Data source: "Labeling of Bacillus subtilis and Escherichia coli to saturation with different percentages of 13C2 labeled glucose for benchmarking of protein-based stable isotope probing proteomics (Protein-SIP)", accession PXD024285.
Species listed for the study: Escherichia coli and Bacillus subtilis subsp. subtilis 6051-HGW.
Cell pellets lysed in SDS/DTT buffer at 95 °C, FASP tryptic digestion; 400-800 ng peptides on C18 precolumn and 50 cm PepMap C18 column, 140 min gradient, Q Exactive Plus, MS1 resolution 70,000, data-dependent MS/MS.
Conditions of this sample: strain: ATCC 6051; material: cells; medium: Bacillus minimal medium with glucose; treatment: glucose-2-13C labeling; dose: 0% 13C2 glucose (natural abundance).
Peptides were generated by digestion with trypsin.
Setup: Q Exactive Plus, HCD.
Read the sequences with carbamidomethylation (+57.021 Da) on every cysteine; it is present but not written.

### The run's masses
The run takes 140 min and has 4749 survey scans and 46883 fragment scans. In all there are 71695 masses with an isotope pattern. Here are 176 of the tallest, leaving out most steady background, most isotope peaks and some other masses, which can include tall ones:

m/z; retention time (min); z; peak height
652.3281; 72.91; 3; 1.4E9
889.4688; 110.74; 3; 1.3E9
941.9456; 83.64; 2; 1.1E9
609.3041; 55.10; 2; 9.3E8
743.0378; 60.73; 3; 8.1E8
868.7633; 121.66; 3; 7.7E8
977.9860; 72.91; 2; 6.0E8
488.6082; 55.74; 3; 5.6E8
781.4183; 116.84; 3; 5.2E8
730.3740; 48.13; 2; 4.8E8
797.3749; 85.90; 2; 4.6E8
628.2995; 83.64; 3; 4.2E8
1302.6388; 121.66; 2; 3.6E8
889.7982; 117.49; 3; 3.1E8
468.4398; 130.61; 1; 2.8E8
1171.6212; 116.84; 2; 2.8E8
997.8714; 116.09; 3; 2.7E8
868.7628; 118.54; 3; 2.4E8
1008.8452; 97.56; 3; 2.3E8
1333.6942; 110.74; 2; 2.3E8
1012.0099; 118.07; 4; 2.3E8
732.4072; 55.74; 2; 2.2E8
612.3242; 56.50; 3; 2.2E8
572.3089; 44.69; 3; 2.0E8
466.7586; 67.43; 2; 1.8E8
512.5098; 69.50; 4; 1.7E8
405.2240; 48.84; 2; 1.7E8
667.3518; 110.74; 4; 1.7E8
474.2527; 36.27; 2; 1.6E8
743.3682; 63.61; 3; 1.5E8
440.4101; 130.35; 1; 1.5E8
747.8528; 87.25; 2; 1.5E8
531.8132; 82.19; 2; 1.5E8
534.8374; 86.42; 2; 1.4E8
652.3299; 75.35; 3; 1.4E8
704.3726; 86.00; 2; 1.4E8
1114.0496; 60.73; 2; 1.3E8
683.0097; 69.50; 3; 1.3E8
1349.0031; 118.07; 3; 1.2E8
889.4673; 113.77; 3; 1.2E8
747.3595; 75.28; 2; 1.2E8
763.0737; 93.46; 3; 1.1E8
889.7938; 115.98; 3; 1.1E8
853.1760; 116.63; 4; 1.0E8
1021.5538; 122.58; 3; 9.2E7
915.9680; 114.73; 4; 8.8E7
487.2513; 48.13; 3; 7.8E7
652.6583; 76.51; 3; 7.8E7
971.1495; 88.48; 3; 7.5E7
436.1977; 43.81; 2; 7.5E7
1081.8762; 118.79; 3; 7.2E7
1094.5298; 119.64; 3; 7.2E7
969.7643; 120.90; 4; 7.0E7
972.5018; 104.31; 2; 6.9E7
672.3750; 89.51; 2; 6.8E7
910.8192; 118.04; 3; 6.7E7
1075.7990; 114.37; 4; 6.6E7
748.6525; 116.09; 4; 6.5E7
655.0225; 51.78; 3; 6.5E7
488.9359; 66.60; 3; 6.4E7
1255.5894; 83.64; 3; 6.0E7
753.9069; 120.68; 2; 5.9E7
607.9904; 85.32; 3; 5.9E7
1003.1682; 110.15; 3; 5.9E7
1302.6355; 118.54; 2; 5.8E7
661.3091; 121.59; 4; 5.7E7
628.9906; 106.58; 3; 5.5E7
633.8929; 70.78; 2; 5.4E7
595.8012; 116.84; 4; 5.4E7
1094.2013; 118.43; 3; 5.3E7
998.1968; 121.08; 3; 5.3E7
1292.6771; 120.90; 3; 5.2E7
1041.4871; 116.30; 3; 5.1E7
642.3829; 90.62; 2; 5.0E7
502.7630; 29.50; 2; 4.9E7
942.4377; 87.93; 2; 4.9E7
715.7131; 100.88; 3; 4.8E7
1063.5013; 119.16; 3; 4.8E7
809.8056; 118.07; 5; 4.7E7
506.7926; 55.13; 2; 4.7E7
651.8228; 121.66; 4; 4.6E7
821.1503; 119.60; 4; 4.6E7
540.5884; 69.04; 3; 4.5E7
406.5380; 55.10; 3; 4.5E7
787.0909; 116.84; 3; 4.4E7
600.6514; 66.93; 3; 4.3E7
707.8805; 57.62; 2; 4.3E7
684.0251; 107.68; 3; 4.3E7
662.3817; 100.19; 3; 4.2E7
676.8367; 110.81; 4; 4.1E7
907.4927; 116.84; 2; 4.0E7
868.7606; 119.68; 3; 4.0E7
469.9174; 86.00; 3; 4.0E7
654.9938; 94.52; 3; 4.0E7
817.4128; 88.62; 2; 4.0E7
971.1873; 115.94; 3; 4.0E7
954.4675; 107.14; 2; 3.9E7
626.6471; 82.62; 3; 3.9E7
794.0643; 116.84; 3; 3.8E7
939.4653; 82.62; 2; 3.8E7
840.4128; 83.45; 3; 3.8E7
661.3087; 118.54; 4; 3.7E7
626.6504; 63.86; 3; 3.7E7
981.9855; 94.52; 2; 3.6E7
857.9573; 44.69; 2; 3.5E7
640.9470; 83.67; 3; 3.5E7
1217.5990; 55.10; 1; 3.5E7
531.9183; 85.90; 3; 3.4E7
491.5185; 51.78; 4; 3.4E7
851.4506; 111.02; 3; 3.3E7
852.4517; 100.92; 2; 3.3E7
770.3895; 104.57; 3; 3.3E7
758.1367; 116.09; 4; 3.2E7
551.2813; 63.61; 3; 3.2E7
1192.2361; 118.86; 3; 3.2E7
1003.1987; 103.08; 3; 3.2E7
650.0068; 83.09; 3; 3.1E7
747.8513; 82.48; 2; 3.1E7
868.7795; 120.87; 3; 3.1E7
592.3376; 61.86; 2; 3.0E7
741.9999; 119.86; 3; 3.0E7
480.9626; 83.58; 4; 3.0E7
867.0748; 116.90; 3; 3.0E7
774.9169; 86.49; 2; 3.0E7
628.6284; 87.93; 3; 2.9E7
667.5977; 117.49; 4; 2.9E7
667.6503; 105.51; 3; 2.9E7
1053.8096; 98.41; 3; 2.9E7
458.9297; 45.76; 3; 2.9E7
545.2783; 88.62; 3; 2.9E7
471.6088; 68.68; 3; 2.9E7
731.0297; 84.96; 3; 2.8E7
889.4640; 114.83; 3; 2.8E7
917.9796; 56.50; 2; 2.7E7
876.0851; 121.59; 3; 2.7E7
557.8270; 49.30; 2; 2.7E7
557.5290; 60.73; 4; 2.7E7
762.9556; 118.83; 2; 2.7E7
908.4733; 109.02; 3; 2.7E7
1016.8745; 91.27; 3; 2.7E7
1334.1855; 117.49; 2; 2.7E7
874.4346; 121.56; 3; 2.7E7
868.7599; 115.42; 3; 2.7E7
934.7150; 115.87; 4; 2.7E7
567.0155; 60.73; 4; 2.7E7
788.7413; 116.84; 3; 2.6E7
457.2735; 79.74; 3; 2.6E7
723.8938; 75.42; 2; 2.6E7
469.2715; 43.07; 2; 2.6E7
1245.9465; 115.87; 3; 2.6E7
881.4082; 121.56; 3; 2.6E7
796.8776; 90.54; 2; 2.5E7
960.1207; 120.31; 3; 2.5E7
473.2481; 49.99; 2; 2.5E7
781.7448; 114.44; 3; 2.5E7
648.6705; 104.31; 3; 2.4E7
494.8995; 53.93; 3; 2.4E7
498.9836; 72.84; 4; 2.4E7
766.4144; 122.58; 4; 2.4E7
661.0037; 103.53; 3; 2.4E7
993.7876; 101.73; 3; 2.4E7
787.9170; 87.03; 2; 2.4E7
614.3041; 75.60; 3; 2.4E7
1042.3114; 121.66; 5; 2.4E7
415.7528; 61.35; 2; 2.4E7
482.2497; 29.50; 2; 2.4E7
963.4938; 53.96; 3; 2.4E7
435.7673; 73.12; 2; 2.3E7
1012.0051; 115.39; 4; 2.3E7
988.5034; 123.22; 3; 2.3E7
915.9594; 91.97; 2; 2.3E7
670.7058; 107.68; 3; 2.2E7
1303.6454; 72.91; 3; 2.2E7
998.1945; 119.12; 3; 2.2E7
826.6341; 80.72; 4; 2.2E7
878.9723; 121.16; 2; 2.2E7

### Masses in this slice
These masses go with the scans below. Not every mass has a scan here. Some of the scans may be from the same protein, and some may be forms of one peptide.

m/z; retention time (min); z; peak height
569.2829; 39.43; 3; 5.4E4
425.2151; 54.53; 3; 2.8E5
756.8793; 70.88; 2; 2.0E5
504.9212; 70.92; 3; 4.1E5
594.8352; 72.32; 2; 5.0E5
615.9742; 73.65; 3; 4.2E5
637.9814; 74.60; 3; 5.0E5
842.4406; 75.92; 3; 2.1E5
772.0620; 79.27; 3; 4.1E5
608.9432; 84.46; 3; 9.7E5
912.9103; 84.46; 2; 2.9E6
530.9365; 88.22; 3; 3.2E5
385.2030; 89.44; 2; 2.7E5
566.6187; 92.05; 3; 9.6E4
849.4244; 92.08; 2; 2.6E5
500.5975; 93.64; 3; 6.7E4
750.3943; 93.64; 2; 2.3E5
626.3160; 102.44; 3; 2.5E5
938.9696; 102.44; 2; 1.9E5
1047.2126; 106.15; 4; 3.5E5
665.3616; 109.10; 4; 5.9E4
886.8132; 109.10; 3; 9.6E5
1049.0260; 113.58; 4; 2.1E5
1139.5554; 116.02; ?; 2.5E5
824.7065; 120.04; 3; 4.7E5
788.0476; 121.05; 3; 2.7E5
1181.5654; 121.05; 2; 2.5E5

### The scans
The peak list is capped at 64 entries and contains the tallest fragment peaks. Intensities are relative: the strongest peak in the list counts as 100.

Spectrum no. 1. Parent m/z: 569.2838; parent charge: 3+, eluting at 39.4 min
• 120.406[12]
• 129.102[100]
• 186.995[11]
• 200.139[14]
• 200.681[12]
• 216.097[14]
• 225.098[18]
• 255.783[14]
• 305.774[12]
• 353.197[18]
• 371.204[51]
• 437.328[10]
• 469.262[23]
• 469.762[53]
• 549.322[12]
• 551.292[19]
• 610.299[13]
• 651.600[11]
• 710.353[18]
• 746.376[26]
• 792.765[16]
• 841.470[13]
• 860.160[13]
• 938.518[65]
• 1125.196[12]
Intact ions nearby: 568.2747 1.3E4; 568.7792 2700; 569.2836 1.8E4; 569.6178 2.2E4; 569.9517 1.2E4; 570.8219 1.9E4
Ion assignments: 746.376 [y6] | 610.299 [y10++] | 710.353 [y12++ +SL] | 216.097 [b2 +NT] | 129.102 [y1-H2O]
What it could be:
1. NTASLSTERQDDIQK - good, 90%
Source protein: Flagellar M-ring protein (fliF, P23447)

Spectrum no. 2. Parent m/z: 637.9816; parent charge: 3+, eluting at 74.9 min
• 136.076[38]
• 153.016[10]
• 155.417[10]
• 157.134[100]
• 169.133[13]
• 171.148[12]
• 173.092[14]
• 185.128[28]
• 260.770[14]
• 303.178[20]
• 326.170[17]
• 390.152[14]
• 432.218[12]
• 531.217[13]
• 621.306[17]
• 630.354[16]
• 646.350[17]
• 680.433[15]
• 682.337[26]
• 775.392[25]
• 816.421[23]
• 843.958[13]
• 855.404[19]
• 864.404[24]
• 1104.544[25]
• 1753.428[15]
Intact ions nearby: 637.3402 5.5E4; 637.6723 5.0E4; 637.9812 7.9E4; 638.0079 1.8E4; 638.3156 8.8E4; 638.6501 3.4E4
Ion assignments: 303.178 [y2 +QR] | 432.218 [y3 +E] | 646.350 [y5 +TI] | 775.392 [y6 +E] | 1104.544 [y9 +DTL] | 621.306 [y10++ +H] | 864.404 [y14++] | 185.128 [b2 +AI] | 855.404 [y14-H2O++] | 157.134 [a2]
What it could be:
1. AIEIDEHDTLETIEQR - good, 90%
Source protein: Phosphoribosylglycinamide formyltransferase (purN, P12040)

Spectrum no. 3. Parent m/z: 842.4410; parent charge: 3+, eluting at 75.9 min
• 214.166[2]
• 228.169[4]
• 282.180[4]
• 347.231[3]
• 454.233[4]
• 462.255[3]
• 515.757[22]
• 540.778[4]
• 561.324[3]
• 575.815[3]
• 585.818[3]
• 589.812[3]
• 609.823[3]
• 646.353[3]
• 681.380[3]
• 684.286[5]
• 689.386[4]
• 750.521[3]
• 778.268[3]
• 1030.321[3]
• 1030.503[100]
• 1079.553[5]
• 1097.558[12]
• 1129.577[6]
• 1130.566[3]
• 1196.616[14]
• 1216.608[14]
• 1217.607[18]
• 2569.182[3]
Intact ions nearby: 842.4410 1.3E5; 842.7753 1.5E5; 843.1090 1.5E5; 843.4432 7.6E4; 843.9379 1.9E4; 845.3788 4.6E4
Ion assignments: 347.231 [y3 +SLK] | 462.255 [y4 +D] | 561.324 [y5 +V] | 689.386 [y6 +Q] | 1030.503 [y9 +PED] | 515.757 [y9++] | 1129.577 [y10 +V] | 1216.608 [y11 +S] | 228.169 [b2 +KV] | 1097.558 [b11] | 1196.616 [b12 +V] | 1079.553 [b11-H2O] | 540.778 [b11-NH3++] | 589.812 [b12-H2O++] | 646.353 [b13-H2O++] | 454.233 [int(PNEL)] | 684.286 [int(PEDQVD)] | 1217.607 [y11 iso1]
What it could be:
1. KVPNELSNGGTVISVPEDQVDSLK - good, 90%
Source protein: Flagellar M-ring protein (fliF, P23447)

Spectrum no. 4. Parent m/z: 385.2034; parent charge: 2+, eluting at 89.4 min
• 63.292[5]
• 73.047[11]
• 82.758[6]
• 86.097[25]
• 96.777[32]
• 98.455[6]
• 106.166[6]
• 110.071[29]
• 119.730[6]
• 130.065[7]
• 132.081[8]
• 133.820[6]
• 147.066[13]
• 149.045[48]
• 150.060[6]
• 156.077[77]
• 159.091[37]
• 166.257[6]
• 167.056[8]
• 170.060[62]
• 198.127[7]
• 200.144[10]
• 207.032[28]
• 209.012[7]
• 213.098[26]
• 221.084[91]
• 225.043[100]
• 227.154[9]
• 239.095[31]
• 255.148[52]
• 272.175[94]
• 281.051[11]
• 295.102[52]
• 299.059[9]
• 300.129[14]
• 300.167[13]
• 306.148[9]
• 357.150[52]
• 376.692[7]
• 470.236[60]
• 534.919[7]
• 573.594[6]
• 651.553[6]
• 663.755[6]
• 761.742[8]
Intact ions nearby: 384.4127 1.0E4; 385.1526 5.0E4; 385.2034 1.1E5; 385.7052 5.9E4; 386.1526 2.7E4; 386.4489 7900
Ion assignments: 156.077 [y1 +H] | 213.098 [y2 +G] | 300.129 [y3 +S] | 357.150 [y4 +G] | 470.236 [y5 +L] | 300.167 [b2 +WI] | 272.175 [a2] | 376.692 [precursor-NH3++] | 86.097 [immonium L/I] | 110.071 [immonium H] | 159.091 [immonium W]
What it could be:
1. WILGSGH - firm, 99%
Source protein: Putative exported peptide YydF (yydF, Q45596)

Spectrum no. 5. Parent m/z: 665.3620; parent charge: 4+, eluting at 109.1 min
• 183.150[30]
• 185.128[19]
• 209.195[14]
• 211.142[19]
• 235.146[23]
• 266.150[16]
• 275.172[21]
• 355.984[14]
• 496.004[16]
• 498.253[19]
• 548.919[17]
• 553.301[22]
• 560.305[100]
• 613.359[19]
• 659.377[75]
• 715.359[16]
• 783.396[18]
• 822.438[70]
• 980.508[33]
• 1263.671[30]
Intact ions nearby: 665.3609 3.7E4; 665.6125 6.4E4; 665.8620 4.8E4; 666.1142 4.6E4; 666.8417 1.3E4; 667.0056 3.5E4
Ion assignments: 275.172 [y2 +QK] | 560.305 [y5 +ADV] | 659.377 [y6 +V] | 822.438 [y7 +Y] | 980.508 [y9 +SA] | 1263.671 [y12 +PSV] | 185.128 [b2 +AI] | 553.301 [b6-H2O] | 498.253 [int(PIGTE)]
What it could be:
1. AIADVTIIPIGTETPSVSAYVADVQK - good, 90%
Source protein: UPF0045 protein YqgV (yqgV, P54499)

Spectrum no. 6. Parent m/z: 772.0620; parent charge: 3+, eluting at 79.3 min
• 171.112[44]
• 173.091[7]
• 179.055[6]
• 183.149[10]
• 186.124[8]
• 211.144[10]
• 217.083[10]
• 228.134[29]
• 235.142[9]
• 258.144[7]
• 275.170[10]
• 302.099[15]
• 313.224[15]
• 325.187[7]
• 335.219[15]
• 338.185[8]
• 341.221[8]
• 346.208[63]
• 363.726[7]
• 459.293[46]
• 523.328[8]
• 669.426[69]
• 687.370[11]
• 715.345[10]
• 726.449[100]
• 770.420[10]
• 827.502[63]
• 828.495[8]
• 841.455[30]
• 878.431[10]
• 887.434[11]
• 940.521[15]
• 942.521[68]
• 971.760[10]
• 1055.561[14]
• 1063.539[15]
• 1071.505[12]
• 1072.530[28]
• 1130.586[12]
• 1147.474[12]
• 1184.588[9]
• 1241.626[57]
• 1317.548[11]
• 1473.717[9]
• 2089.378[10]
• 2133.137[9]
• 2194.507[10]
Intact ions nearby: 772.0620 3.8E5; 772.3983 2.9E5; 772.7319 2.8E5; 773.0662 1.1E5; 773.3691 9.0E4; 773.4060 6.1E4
Ion assignments: 275.170 [y2 +QK] | 346.208 [y3 +A] | 459.293 [y4 +I] | 669.426 [y6 +PI] | 335.219 [y6++] | 726.449 [y7 +G] | 363.726 [y7++] | 827.502 [y8 +T] | 942.521 [y9 +D] | 1130.586 [y11 +GM] | 1473.717 [y14 +VDE] | 887.434 [y16++ +HY] | 1072.530 [y20++] | 171.112 [b2 +VA] | 228.134 [b3 +G] | 341.221 [b4 +I] | 841.455 [b8] | 940.521 [b9 +V] | 1055.561 [b10 +D] | 1184.588 [b11 +E] | 1241.626 [b12 +G] | 258.144 [y2-NH3] | 878.431 [y16-H2O++] | 1063.539 [y20-H2O++] | 523.328 [b6-H2O] | 313.224 [a4] | 183.149 [int(PI-CO)] | 211.144 [int(PI)] | 217.083 [int(DT)] | 302.099 [int(DEG)] | 338.185 [int(TVH)]
What it could be:
1. VAGITVHYVDEGMDTGPIIAQK - firm, 99%
Source protein: Phosphoribosylglycinamide formyltransferase (purN, P12040)

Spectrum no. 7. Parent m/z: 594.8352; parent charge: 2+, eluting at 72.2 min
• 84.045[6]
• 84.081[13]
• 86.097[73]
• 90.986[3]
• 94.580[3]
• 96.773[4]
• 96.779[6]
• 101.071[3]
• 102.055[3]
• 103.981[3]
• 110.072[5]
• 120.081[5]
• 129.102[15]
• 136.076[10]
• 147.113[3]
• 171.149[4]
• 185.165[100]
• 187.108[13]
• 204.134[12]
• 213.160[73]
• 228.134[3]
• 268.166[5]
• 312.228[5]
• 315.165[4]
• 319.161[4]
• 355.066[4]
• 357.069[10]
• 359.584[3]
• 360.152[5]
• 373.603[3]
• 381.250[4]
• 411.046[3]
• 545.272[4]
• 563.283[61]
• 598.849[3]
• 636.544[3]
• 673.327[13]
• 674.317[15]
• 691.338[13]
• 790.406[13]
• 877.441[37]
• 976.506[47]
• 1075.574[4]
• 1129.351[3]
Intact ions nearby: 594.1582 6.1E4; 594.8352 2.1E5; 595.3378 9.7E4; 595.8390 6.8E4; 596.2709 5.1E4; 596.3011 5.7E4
Ion assignments: 147.113 [y1 +K] | 204.134 [y2 +G] | 319.161 [y3 +D] | 563.283 [y5 +PF] | 691.338 [y6 +Q] | 790.406 [y7 +V] | 877.441 [y8 +S] | 976.506 [y9 +V] | 1075.574 [y10 +V] | 213.160 [b2 +IV] | 312.228 [b3 +V] | 129.102 [y1-H2O] | 187.108 [y2-NH3] | 545.272 [y5-H2O] | 673.327 [y6-H2O] | 674.317 [y6-NH3] | 381.250 [b4-H2O] | 185.165 [a2] | 228.134 [int(VQ)] | 315.165 [int(SVQ)] | 360.152 [int(PFD)] | 84.045 [immonium Q-NH3] | 84.081 [immonium K-NH3] | 86.097 [immonium L/I] | 101.071 [immonium Q] | 120.081 [immonium F]
What it could be:
1. IVVSVQPFDGK - firm, 99%
Source protein: Flagellar M-ring protein (fliF, P23447)

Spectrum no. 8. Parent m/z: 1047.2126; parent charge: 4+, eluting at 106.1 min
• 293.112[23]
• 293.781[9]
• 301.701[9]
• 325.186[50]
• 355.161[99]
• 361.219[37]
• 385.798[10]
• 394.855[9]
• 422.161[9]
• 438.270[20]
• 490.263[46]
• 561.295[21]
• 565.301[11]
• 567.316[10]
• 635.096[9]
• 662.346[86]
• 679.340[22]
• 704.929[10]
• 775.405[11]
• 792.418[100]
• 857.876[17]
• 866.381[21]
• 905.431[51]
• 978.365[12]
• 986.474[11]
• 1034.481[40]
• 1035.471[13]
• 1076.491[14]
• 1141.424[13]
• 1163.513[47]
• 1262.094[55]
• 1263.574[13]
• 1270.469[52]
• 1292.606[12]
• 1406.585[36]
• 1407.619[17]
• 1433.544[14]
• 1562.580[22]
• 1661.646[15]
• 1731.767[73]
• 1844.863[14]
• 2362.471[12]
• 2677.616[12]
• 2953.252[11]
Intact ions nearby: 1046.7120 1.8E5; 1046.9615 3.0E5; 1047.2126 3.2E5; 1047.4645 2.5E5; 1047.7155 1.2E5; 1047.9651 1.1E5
Ion assignments: 361.219 [y3 +SVR] | 490.263 [y4 +E] | 561.295 [y5 +A] | 662.346 [y6 +T] | 905.431 [y8 +NE] | 1034.481 [y9 +E] | 1163.513 [y10 +E] | 1406.585 [y12 +NE] | 1731.767 [y15 +PDI] | 866.381 [y15++] | 1844.863 [y16 +L] | 1262.094 [y22++] | 978.365 [b8] | 1141.424 [b9 +Y] | 1270.469 [b10 +E] | 1433.544 [b11 +Y] | 1562.580 [b12 +E] | 1661.646 [b13 +V] | 857.876 [y15-NH3++] | 1076.491 [y19-NH3++] | 293.112 [int(EY)] | 325.186 [int(VPQ)] | 355.161 [int(PQE)] | 438.270 [int(PINL)] | 565.301 [int(PQEPI)] | 679.340 [int(PQEPIN)]
What it could be:
1. AQEDEFEEYEYEVPQEPINLPDINEEENETAESVR via the M+2 peak - good, 90%
Source protein: Flagellar M-ring protein (fliF, P23447)

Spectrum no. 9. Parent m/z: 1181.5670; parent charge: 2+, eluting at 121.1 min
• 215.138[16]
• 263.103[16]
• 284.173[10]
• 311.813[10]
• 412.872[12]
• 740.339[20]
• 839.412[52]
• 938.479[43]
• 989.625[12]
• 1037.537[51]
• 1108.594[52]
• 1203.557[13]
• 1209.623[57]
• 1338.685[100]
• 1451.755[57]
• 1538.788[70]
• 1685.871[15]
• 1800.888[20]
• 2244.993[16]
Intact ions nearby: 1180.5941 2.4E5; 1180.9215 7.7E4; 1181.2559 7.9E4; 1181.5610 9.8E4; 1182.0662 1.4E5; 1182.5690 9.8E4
Ion assignments: 740.339 [y5] | 839.412 [y6 +V] | 938.479 [y7 +V] | 1037.537 [y8 +V] | 1108.594 [y9 +A] | 1209.623 [y10 +T] | 1338.685 [y11 +E] | 1451.755 [y12 +I] | 1538.788 [y13 +S] | 1685.871 [y14 +F] | 1800.888 [y15 +D] | 263.103 [b2 +FD]
What it could be:
1. FDLGEDFSIETAVVVCELYR - firm, 99%
Source protein: Uncharacterized protein YceE (yceE, O34384)

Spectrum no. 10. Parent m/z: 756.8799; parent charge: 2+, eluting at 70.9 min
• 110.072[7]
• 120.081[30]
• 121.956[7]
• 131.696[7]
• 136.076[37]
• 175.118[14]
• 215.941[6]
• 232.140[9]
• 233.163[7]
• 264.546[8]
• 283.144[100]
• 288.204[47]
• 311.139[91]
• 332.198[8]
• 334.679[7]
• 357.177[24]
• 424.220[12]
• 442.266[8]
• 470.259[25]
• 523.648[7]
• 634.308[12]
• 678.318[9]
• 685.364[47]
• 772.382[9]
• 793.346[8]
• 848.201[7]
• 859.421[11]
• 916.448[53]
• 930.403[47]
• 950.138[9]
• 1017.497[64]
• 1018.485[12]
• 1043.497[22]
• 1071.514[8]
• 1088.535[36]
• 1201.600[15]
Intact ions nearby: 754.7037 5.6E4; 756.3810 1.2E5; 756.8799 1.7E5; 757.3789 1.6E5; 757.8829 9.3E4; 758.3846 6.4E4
Ion assignments: 175.118 [y1 +R] | 232.140 [y2 +G] | 678.318 [y6] | 793.346 [y7 +D] | 930.403 [y8 +H] | 1043.497 [y9 +I] | 357.177 [b3 +LDQ] | 470.259 [b4 +L] | 634.308 [y11-NH3++] | 442.266 [a4] | 110.072 [immonium H]
What it could be:
1. LDQLIHDMVSEGR - good, 95%
Source protein: Imidazole glycerol phosphate synthase subunit HisH (hisH, O34565)

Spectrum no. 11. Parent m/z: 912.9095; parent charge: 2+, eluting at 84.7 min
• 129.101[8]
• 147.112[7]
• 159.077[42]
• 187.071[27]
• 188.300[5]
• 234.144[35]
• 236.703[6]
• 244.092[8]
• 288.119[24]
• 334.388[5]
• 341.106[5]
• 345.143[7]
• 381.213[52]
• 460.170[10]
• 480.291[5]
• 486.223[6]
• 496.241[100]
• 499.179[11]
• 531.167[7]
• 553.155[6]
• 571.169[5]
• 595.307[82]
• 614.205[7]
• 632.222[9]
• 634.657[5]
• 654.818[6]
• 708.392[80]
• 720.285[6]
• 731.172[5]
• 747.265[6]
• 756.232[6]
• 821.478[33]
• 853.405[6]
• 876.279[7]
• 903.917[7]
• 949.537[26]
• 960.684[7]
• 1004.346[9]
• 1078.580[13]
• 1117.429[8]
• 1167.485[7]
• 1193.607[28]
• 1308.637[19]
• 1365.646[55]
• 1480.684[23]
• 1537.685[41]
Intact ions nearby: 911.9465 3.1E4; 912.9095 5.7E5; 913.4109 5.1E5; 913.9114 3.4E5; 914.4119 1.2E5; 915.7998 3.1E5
Ion assignments: 147.112 [y1 +K] | 234.144 [y2 +S] | 381.213 [y3 +F] | 496.241 [y4 +D] | 595.307 [y5 +V] | 708.392 [y6 +I] | 821.478 [y7 +I] | 949.537 [y8 +Q] | 1078.580 [y9 +E] | 1193.607 [y10 +D] | 1308.637 [y11 +D] | 654.818 [y11++] | 1365.646 [y12 +G] | 1480.684 [y13 +D] | 1537.685 [y14 +G] | 159.077 [b2 +TG] | 288.119 [b3 +E] | 345.143 [b4 +G] | 460.170 [b5 +D] | 632.222 [b7 +GD] | 876.279 [b9 +DE] | 1004.346 [b10 +Q] | 1117.429 [b11 +I] | 129.101 [y1-H2O] | 499.179 [b6-H2O] | 614.205 [b7-H2O] | 903.917 [precursor-H2O++] | 187.071 [int(GE)] | 244.092 [int(GEG)] | 486.223 [int(DEQI)]
What it could be:
1. TGEGDGDDEQIIVDFSK - firm, 99%
Source protein: Uncharacterized protein YceE (yceE, O34384)

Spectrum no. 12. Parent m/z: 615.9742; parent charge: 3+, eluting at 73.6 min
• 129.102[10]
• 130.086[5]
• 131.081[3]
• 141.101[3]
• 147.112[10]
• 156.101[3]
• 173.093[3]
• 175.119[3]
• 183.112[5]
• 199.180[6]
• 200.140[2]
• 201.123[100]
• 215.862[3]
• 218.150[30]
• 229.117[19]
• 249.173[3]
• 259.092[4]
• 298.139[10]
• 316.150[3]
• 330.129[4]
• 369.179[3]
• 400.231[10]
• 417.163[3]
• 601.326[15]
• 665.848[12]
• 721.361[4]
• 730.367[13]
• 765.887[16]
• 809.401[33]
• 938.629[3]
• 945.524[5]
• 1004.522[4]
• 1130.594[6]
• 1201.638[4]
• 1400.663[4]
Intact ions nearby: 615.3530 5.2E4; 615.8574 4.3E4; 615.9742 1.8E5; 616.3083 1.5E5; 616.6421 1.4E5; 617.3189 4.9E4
Ion assignments: 147.112 [y1 +K] | 218.150 [y2 +A] | 945.524 [y8] | 1130.594 [y10 +GQ] | 1201.638 [y11 +A] | 601.326 [y11++] | 665.848 [y12++ +E] | 730.367 [y13++ +E] | 765.887 [y14++ +A] | 809.401 [y15++ +S] | 229.117 [b2 +DL] | 316.150 [b3 +S] | 1400.663 [b13] | 129.102 [y1-H2O] | 130.086 [y1-NH3] | 200.140 [y2-H2O] | 721.361 [y13-H2O++] | 298.139 [b3-H2O] | 369.179 [b4-H2O] | 201.123 [a2] | 259.092 [int(EE)] | 330.129 [int(AEE)] | 417.163 [int(SAEE)]
What it could be:
1. DLSAEEAGQIKEELDAK - firm, 99%
Source protein: Flagellar M-ring protein (fliF, P23447)

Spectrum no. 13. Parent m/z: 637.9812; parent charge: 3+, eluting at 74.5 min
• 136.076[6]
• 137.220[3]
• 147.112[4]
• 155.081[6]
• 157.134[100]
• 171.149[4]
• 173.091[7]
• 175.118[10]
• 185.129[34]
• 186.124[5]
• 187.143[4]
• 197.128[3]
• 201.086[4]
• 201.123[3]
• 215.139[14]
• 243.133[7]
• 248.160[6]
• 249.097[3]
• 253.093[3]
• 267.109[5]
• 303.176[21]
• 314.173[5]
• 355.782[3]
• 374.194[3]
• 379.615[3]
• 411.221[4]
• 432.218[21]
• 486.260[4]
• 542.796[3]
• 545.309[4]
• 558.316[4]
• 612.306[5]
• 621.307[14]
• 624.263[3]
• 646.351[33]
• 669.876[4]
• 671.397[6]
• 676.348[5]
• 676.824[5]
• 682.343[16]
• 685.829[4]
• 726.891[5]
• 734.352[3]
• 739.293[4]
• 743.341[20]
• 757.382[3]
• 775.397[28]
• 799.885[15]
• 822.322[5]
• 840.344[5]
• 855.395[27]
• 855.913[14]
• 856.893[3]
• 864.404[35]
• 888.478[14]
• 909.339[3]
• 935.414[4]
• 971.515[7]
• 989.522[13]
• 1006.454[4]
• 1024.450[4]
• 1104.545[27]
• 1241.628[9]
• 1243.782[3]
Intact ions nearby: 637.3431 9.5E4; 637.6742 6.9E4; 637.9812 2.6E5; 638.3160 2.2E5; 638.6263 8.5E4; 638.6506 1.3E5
Same precursor as scan 2 and at about the same time. Shared peaks include scan 2's b2, y2, y3, y5, y6, y9, y10++ and y14++.
Ion assignments: 175.118 [y1 +R] | 303.176 [y2 +Q] | 432.218 [y3 +E] | 545.309 [y4 +I] | 646.351 [y5 +T] | 775.397 [y6 +E] | 888.478 [y7 +L] | 989.522 [y8 +T] | 1104.545 [y9 +D] | 621.307 [y10++ +H] | 685.829 [y11++ +E] | 743.341 [y12++ +D] | 799.885 [y13++ +I] | 864.404 [y14++ +E] | 185.129 [b2 +AI] | 314.173 [b3 +E] | 1024.450 [b9] | 757.382 [y6-H2O] | 971.515 [y8-H2O] | 486.260 [y8-H2O++] | 612.306 [y10-H2O++] | 676.824 [y11-H2O++] | 855.395 [y14-H2O++] | 1006.454 [b9-H2O] | 157.134 [a2] | 187.143 [int(TL-CO)] | 197.128 [int(TL-H2O)] | 215.139 [int(TL)] | 243.133 [int(IE)] | 249.097 [int(EH-H2O)] | 253.093 [int(HD)] | 267.109 [int(EH)]
What it could be:
1. AIEIDEHDTLETIEQR - firm, 99%
Source protein: Phosphoribosylglycinamide formyltransferase (purN, P12040)

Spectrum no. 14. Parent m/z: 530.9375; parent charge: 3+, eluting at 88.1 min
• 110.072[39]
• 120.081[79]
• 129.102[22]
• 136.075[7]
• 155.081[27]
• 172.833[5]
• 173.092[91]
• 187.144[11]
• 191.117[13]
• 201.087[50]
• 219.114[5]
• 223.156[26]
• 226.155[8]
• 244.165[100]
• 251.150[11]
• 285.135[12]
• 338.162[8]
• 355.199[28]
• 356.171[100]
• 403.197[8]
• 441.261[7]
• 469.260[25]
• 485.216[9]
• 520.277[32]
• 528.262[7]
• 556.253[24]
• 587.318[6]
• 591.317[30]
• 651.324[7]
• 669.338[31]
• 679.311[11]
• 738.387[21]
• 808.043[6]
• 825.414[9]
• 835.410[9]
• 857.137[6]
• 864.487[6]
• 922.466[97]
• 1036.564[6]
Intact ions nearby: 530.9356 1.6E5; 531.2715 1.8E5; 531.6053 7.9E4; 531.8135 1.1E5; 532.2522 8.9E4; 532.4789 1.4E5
Ion assignments: 244.165 [y2 +PK] | 520.277 [y4 +FE] | 591.317 [y5 +A] | 738.387 [y6 +F] | 825.414 [y7 +S] | 922.466 [y8 +P] | 201.087 [b2 +AE] | 556.253 [b5 +AFH] | 669.338 [b6 +I] | 129.102 [y1-H2O] | 226.155 [y2-H2O] | 355.199 [y3-H2O] | 651.324 [b6-H2O] | 835.410 [b8-H2O] | 173.092 [a2] | 191.117 [int(AF-CO)] | 219.114 [int(AF)] | 223.156 [int(HI-CO)] | 251.150 [int(HI)] | 285.135 [int(FH)] | 356.171 [int(AFH)] | 403.197 [int(PSFA)] | 485.216 [int(EAFH)] | 679.311 [int(PSFAFE)] | 110.072 [immonium H] | 120.081 [immonium F]
What it could be:
1. AEAFHIPSFAFEPK - firm, 99%
Source protein: Phosphoribosylglycinamide formyltransferase (purN, P12040)

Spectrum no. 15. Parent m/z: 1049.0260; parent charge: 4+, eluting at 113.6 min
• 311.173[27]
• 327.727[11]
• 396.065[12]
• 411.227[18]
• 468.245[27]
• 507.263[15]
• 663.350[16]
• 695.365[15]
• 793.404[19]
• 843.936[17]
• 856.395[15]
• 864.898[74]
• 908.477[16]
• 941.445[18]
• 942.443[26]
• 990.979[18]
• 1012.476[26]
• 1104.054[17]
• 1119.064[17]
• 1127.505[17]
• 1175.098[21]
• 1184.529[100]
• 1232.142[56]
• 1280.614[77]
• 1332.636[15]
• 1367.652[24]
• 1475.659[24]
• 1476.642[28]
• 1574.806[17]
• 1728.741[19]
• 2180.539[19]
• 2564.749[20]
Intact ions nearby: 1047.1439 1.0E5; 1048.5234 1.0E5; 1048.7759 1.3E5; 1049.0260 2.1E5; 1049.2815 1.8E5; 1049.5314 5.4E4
Ion assignments: 411.227 [y3 +YTK] | 468.245 [y4 +G] | 695.365 [y6 +NL] | 941.445 [y8 +MD] | 1012.476 [y9 +A] | 1127.505 [y10 +D] | 1184.529 [y11 +G] | 1475.659 [y14 +GSF] | 864.898 [y17++ +PGV] | 663.350 [b6] | 1574.806 [b14] | 1175.098 [b21++] | 856.395 [y17-NH3++] | 311.173 [int(PGVG)] | 507.263 [int(VPYF)] | 942.443 [y8 iso1]
What it could be:
1. VGVPYFVSEKPEELKEADAFILPGVGSFGDAMDNLGYTK via the M+3 peak - good, 90%
Source protein: Imidazole glycerol phosphate synthase subunit HisH (hisH, O34565)

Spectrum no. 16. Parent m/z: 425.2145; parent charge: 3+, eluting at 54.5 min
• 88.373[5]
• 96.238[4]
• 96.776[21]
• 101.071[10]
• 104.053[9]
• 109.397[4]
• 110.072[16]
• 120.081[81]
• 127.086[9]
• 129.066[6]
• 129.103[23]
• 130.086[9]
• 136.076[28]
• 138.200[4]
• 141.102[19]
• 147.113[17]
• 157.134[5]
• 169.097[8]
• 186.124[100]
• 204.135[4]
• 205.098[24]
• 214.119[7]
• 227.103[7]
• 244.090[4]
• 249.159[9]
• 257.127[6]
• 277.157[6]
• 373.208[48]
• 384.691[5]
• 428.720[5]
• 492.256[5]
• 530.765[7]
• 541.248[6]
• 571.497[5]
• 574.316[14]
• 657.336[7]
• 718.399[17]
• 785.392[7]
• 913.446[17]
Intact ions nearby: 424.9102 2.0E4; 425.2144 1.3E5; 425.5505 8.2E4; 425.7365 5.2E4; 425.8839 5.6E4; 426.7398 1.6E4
Ion assignments: 147.113 [y1 +K] | 373.208 [y3 +PE] | 657.336 [y5 +FH] | 785.392 [y6 +Q] | 428.720 [y7++ +A] | 913.446 [y8 +G] | 530.765 [y9++ +F] | 214.119 [b2 +NV] | 129.103 [y1-H2O] | 130.086 [y1-NH3] | 492.256 [y4-H2O] | 384.691 [y6-NH3++] | 186.124 [a2] | 129.066 [int(GA)] | 205.098 [int(FG)] | 227.103 [int(PE)] | 257.127 [int(GAQ)] | 101.071 [immonium Q] | 110.072 [immonium H] | 120.081 [immonium F]
What it could be:
1. NVFGAQFHPEK - firm, 99%
Source protein: Imidazole glycerol phosphate synthase subunit HisH (hisH, O34565)

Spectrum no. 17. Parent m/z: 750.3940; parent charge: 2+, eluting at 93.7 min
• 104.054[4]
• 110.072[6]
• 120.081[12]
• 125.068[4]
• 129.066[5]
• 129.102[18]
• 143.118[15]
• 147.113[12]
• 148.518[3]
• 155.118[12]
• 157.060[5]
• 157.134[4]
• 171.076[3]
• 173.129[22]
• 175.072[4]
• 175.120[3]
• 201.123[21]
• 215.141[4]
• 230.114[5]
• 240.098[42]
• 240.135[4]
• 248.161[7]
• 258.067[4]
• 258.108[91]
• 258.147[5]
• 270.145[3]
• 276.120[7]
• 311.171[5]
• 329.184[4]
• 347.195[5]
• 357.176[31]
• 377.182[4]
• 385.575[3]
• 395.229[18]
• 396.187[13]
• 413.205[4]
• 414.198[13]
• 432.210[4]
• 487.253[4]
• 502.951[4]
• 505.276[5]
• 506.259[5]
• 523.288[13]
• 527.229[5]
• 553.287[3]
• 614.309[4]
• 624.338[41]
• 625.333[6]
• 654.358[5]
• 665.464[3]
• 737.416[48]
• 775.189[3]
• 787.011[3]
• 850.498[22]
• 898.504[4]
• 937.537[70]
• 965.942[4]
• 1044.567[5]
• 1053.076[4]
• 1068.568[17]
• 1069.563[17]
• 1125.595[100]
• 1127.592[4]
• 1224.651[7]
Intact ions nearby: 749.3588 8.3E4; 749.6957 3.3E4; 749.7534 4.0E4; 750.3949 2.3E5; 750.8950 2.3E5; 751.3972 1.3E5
Ion assignments: 147.113 [y1 +K] | 248.161 [y2 +T] | 395.229 [y3 +F] | 523.288 [y4 +Q] | 624.338 [y5 +T] | 737.416 [y6 +L] | 850.498 [y7 +I] | 937.537 [y8 +S] | 1068.568 [y9 +M] | 1125.595 [y10 +G] | 1224.651 [y11 +V] | 175.072 [b2 +SS] | 276.120 [b3 +T] | 432.210 [b5 +VG] | 129.102 [y1-H2O] | 505.276 [y4-H2O] | 506.259 [y4-NH3] | 654.358 [y12-H2O++] | 157.060 [b2-H2O] | 258.108 [b3-H2O] | 357.176 [b4-H2O] | 414.198 [b5-H2O] | 173.129 [int(TV-CO)] | 201.123 [int(TV)] | 215.141 [int(LT)] | 230.114 [int(TQ)] | 240.135 [int(TVG-H2O)] | 258.147 [int(TVG)] | 377.182 [int(TQF)] | 104.054 [immonium M] | 120.081 [immonium F] | 1069.563 [y9 iso1]
What it could be:
1. SSTVGMSILTQFTK - firm, 99%
Source protein: Imidazole glycerol phosphate synthase subunit HisH (hisH, O34565)

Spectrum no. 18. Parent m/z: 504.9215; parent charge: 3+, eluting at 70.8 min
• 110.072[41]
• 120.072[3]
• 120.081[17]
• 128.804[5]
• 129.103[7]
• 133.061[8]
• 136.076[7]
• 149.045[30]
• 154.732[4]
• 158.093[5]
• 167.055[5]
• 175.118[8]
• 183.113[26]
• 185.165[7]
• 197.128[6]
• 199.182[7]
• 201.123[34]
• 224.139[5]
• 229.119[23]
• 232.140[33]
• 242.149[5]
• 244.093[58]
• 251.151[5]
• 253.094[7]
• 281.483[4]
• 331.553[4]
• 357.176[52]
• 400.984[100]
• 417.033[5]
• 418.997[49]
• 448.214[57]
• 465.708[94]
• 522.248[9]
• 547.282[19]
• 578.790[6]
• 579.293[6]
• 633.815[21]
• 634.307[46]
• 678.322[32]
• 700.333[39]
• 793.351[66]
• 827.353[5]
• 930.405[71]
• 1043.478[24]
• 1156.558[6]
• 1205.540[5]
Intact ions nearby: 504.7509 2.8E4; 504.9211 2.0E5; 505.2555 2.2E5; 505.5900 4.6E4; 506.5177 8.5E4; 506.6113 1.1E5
Same neutral mass as scan 10, at another charge and at about the same time. Recurring here: that scan's b3, y1, y2, y6, y7 and y8.
Ion assignments: 175.118 [y1 +R] | 232.140 [y2 +G] | 448.214 [y4 +SE] | 547.282 [y5 +V] | 678.322 [y6 +M] | 793.351 [y7 +D] | 930.405 [y8 +H] | 465.708 [y8++] | 522.248 [y9++ +I] | 578.790 [y10++ +L] | 700.333 [y12++ +DQ] | 229.119 [b2 +LD] | 357.176 [b3 +Q] | 158.093 [y1-NH3] | 633.815 [y11-H2O++] | 634.307 [y11-NH3++] | 201.123 [a2] | 242.149 [int(QL)] | 244.093 [int(DQ)] | 251.151 [int(IH)] | 253.094 [int(HD)] | 110.072 [immonium H] | 579.293 [y10++ iso1]
What it could be:
1. LDQLIHDMVSEGR - firm, 99%
Source protein: Imidazole glycerol phosphate synthase subunit HisH (hisH, O34565)

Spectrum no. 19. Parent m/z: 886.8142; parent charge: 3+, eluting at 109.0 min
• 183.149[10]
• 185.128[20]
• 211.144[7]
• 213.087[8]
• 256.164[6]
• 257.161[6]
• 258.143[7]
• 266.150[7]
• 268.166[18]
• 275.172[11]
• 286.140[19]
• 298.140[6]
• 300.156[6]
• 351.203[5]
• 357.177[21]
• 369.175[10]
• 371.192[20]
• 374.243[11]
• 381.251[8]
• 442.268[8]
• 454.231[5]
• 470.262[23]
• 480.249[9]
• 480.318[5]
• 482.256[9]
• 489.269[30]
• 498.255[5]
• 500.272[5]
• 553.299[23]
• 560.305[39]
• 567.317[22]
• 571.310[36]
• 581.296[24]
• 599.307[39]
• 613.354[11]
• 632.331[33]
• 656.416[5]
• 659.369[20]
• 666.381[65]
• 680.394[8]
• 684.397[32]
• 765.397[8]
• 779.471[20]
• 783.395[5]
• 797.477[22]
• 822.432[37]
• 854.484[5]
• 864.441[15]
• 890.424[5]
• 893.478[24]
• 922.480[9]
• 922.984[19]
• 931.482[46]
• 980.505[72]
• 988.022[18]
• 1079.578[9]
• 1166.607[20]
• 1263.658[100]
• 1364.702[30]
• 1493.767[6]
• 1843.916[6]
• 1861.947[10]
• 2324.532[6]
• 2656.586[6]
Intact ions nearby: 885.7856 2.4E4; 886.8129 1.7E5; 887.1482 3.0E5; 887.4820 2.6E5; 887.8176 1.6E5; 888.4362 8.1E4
The same neutral mass as scan 5, at another charge and at about the same time. Shared peaks include scan 5's b2, y2, y5, y6, y7, y9 and y12.
Ion assignments: 275.172 [y2 +QK] | 374.243 [y3 +V] | 489.269 [y4 +D] | 560.305 [y5 +A] | 659.369 [y6 +V] | 822.432 [y7 +Y] | 893.478 [y8 +A] | 980.505 [y9 +S] | 1079.578 [y10 +V] | 1166.607 [y11 +S] | 1263.658 [y12 +P] | 632.331 [y12++] | 1364.702 [y13 +T] | 1493.767 [y14 +E] | 1861.947 [y18] | 931.482 [y18++] | 988.022 [y19++ +I] | 185.128 [b2 +AI] | 256.164 [b3 +A] | 371.192 [b4 +D] | 470.262 [b5 +V] | 571.310 [b6 +T] | 684.397 [b7 +I] | 797.477 [b8 +I] | 257.161 [y2-H2O] | 258.143 [y2-NH3] | 1843.916 [y18-H2O] | 922.480 [y18-H2O++] | 922.984 [y18-NH3++] | 553.299 [b6-H2O] | 666.381 [b7-H2O] | 779.471 [b8-H2O] | 442.268 [a5] | 183.149 [int(IP-CO)] | 211.144 [int(IP)] | 268.166 [int(PIG)] | 286.140 [int(ADV)] | 300.156 [int(IAD)] | 381.251 [int(IPIG)] | 498.255 [int(PIGTE)] | 599.307 [int(PIGTET)]
What it could be:
1. AIADVTIIPIGTETPSVSAYVADVQK - firm, 99%
Source protein: UPF0045 protein YqgV (yqgV, P54499)

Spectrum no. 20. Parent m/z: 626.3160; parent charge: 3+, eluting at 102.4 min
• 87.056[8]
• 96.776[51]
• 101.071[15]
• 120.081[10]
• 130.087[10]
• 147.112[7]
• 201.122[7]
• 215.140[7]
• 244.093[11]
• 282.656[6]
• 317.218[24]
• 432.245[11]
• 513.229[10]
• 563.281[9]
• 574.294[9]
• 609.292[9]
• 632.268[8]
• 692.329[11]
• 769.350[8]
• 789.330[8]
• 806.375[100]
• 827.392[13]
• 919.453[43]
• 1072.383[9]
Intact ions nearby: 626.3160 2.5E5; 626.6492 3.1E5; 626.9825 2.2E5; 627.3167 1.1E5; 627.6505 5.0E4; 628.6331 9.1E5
Ion assignments: 147.112 [y1 +K] | 317.218 [y3 +GI] | 432.245 [y4 +D] | 563.281 [y5 +M] | 692.329 [y6 +E] | 806.375 [y7 +N] | 919.453 [y8 +I] | 130.087 [y1-NH3] | 513.229 [b5-H2O] | 827.392 [b8-H2O] | 201.122 [int(LS)] | 244.093 [int(NE)] | 87.056 [immonium N] | 101.071 [immonium Q]
What it could be:
1. ATQTELSNLINEMDGIK - good, 90%
Source protein: Flagellar M-ring protein (fliF, P23447)

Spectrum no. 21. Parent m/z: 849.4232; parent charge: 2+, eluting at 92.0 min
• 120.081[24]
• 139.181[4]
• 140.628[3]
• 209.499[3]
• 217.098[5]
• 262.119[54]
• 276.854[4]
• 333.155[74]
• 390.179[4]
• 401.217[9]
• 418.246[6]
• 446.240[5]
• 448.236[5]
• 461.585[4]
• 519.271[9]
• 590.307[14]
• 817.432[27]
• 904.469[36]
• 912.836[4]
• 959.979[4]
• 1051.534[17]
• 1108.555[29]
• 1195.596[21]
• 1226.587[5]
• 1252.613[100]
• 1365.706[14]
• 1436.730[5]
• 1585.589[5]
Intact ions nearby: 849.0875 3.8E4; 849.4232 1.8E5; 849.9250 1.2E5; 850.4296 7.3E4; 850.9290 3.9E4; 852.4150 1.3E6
Ion assignments: 448.236 [y3 +LCR] | 519.271 [y4 +A] | 590.307 [y5 +A] | 817.432 [y8 +GGL] | 904.469 [y9 +S] | 1051.534 [y10 +F] | 1195.596 [y12 +SG] | 1252.613 [y13 +G] | 1365.706 [y14 +I] | 1436.730 [y15 +A] | 262.119 [b2 +FN] | 333.155 [b3 +A] | 446.240 [b4 +I] | 1108.555 [b12] | 418.246 [a4] | 120.081 [immonium F]
What it could be:
1. FNAIGSGFSGGLAALCR - firm, 99%
Source protein: Uncharacterized protein YceE (yceE, O34384)

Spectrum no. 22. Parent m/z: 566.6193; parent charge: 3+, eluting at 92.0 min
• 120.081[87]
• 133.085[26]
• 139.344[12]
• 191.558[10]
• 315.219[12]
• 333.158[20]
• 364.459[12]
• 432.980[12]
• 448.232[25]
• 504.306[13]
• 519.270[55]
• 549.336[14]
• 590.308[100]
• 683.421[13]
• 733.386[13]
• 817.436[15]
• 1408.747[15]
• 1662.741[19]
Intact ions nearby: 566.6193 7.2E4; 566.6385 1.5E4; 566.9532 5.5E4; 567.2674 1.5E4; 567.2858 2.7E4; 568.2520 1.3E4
The same neutral mass as scan 21, in a different charge state and at about the same time. Shared peaks include that scan's b3, y3, y4, y5 and y8.
Ion assignments: 448.232 [y3 +LCR] | 519.270 [y4 +A] | 590.308 [y5 +A] | 817.436 [y8 +GGL] | 333.158 [b3 +FNA] | 120.081 [immonium F]
What it could be:
1. FNAIGSGFSGGLAALCR - good, 90%
Source protein: Uncharacterized protein YceE (yceE, O34384)

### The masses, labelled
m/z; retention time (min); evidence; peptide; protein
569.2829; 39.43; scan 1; NTASLSTERQDDIQK; fliF
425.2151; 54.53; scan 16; NVFGAQFHPEK; hisH
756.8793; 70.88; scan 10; LDQLIHDMVSEGR; hisH
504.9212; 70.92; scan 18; LDQLIHDMVSEGR; hisH
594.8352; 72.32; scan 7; IVVSVQPFDGK; fliF
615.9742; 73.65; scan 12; DLSAEEAGQIKEELDAK; fliF
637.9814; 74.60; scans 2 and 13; AIEIDEHDTLETIEQR; purN
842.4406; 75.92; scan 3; KVPNELSNGGTVISVPEDQVDSLK; fliF
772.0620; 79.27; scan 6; VAGITVHYVDEGMDTGPIIAQK; purN
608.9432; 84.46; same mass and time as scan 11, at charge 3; TGEGDGDDEQIIVDFSK; yceE
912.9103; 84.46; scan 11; TGEGDGDDEQIIVDFSK; yceE
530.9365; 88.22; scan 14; AEAFHIPSFAFEPK; purN
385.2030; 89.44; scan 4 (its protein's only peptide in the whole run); WILGSGH; yydF (rests on one peptide)
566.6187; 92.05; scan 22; FNAIGSGFSGGLAALCR; yceE
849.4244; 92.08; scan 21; FNAIGSGFSGGLAALCR; yceE
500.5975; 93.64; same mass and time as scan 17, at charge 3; SSTVGMSILTQFTK; hisH
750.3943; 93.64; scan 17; SSTVGMSILTQFTK; hisH
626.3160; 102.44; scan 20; ATQTELSNLINEMDGIK; fliF
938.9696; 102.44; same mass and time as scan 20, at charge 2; ATQTELSNLINEMDGIK; fliF
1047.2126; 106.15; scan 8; AQEDEFEEYEYEVPQEPINLPDINEEENETAESVR via the M+2 peak; fliF
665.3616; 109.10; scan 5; AIADVTIIPIGTETPSVSAYVADVQK; yqgV
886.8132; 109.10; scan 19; AIADVTIIPIGTETPSVSAYVADVQK; yqgV
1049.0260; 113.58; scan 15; VGVPYFVSEKPEELKEADAFILPGVGSFGDAMDNLGYTK via the M+3 peak; hisH
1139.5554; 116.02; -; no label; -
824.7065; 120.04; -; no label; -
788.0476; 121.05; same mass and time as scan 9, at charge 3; FDLGEDFSIETAVVVCELYR; yceE
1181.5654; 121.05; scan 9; FDLGEDFSIETAVVVCELYR; yceE

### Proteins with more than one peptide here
- Scans 1, 3, 7, 8, 12 and 20: 6 peptides of Flagellar M-ring protein (fliF, P23447). These scans cover residues 56-96, 135-151, 382-396, 425-435 and 476-510 of its 536 residues.
- Scans 2, 6, 13 and 14: 3 peptides of Phosphoribosylglycinamide formyltransferase (purN, P12040). These scans cover residues 47-60 and 132-169 of its 195 residues.
- Scans 9, 11, 21 and 22: 3 peptides of Uncharacterized protein YceE (yceE, O34384). These scans cover residues 82-98, 144-163 and 170-186 of its 192 residues.
- Scans 10, 15, 16, 17 and 18: 4 peptides of Imidazole glycerol phosphate synthase subunit HisH (hisH, O34565). These scans cover residues 22-73 and 179-203 of its 212 residues.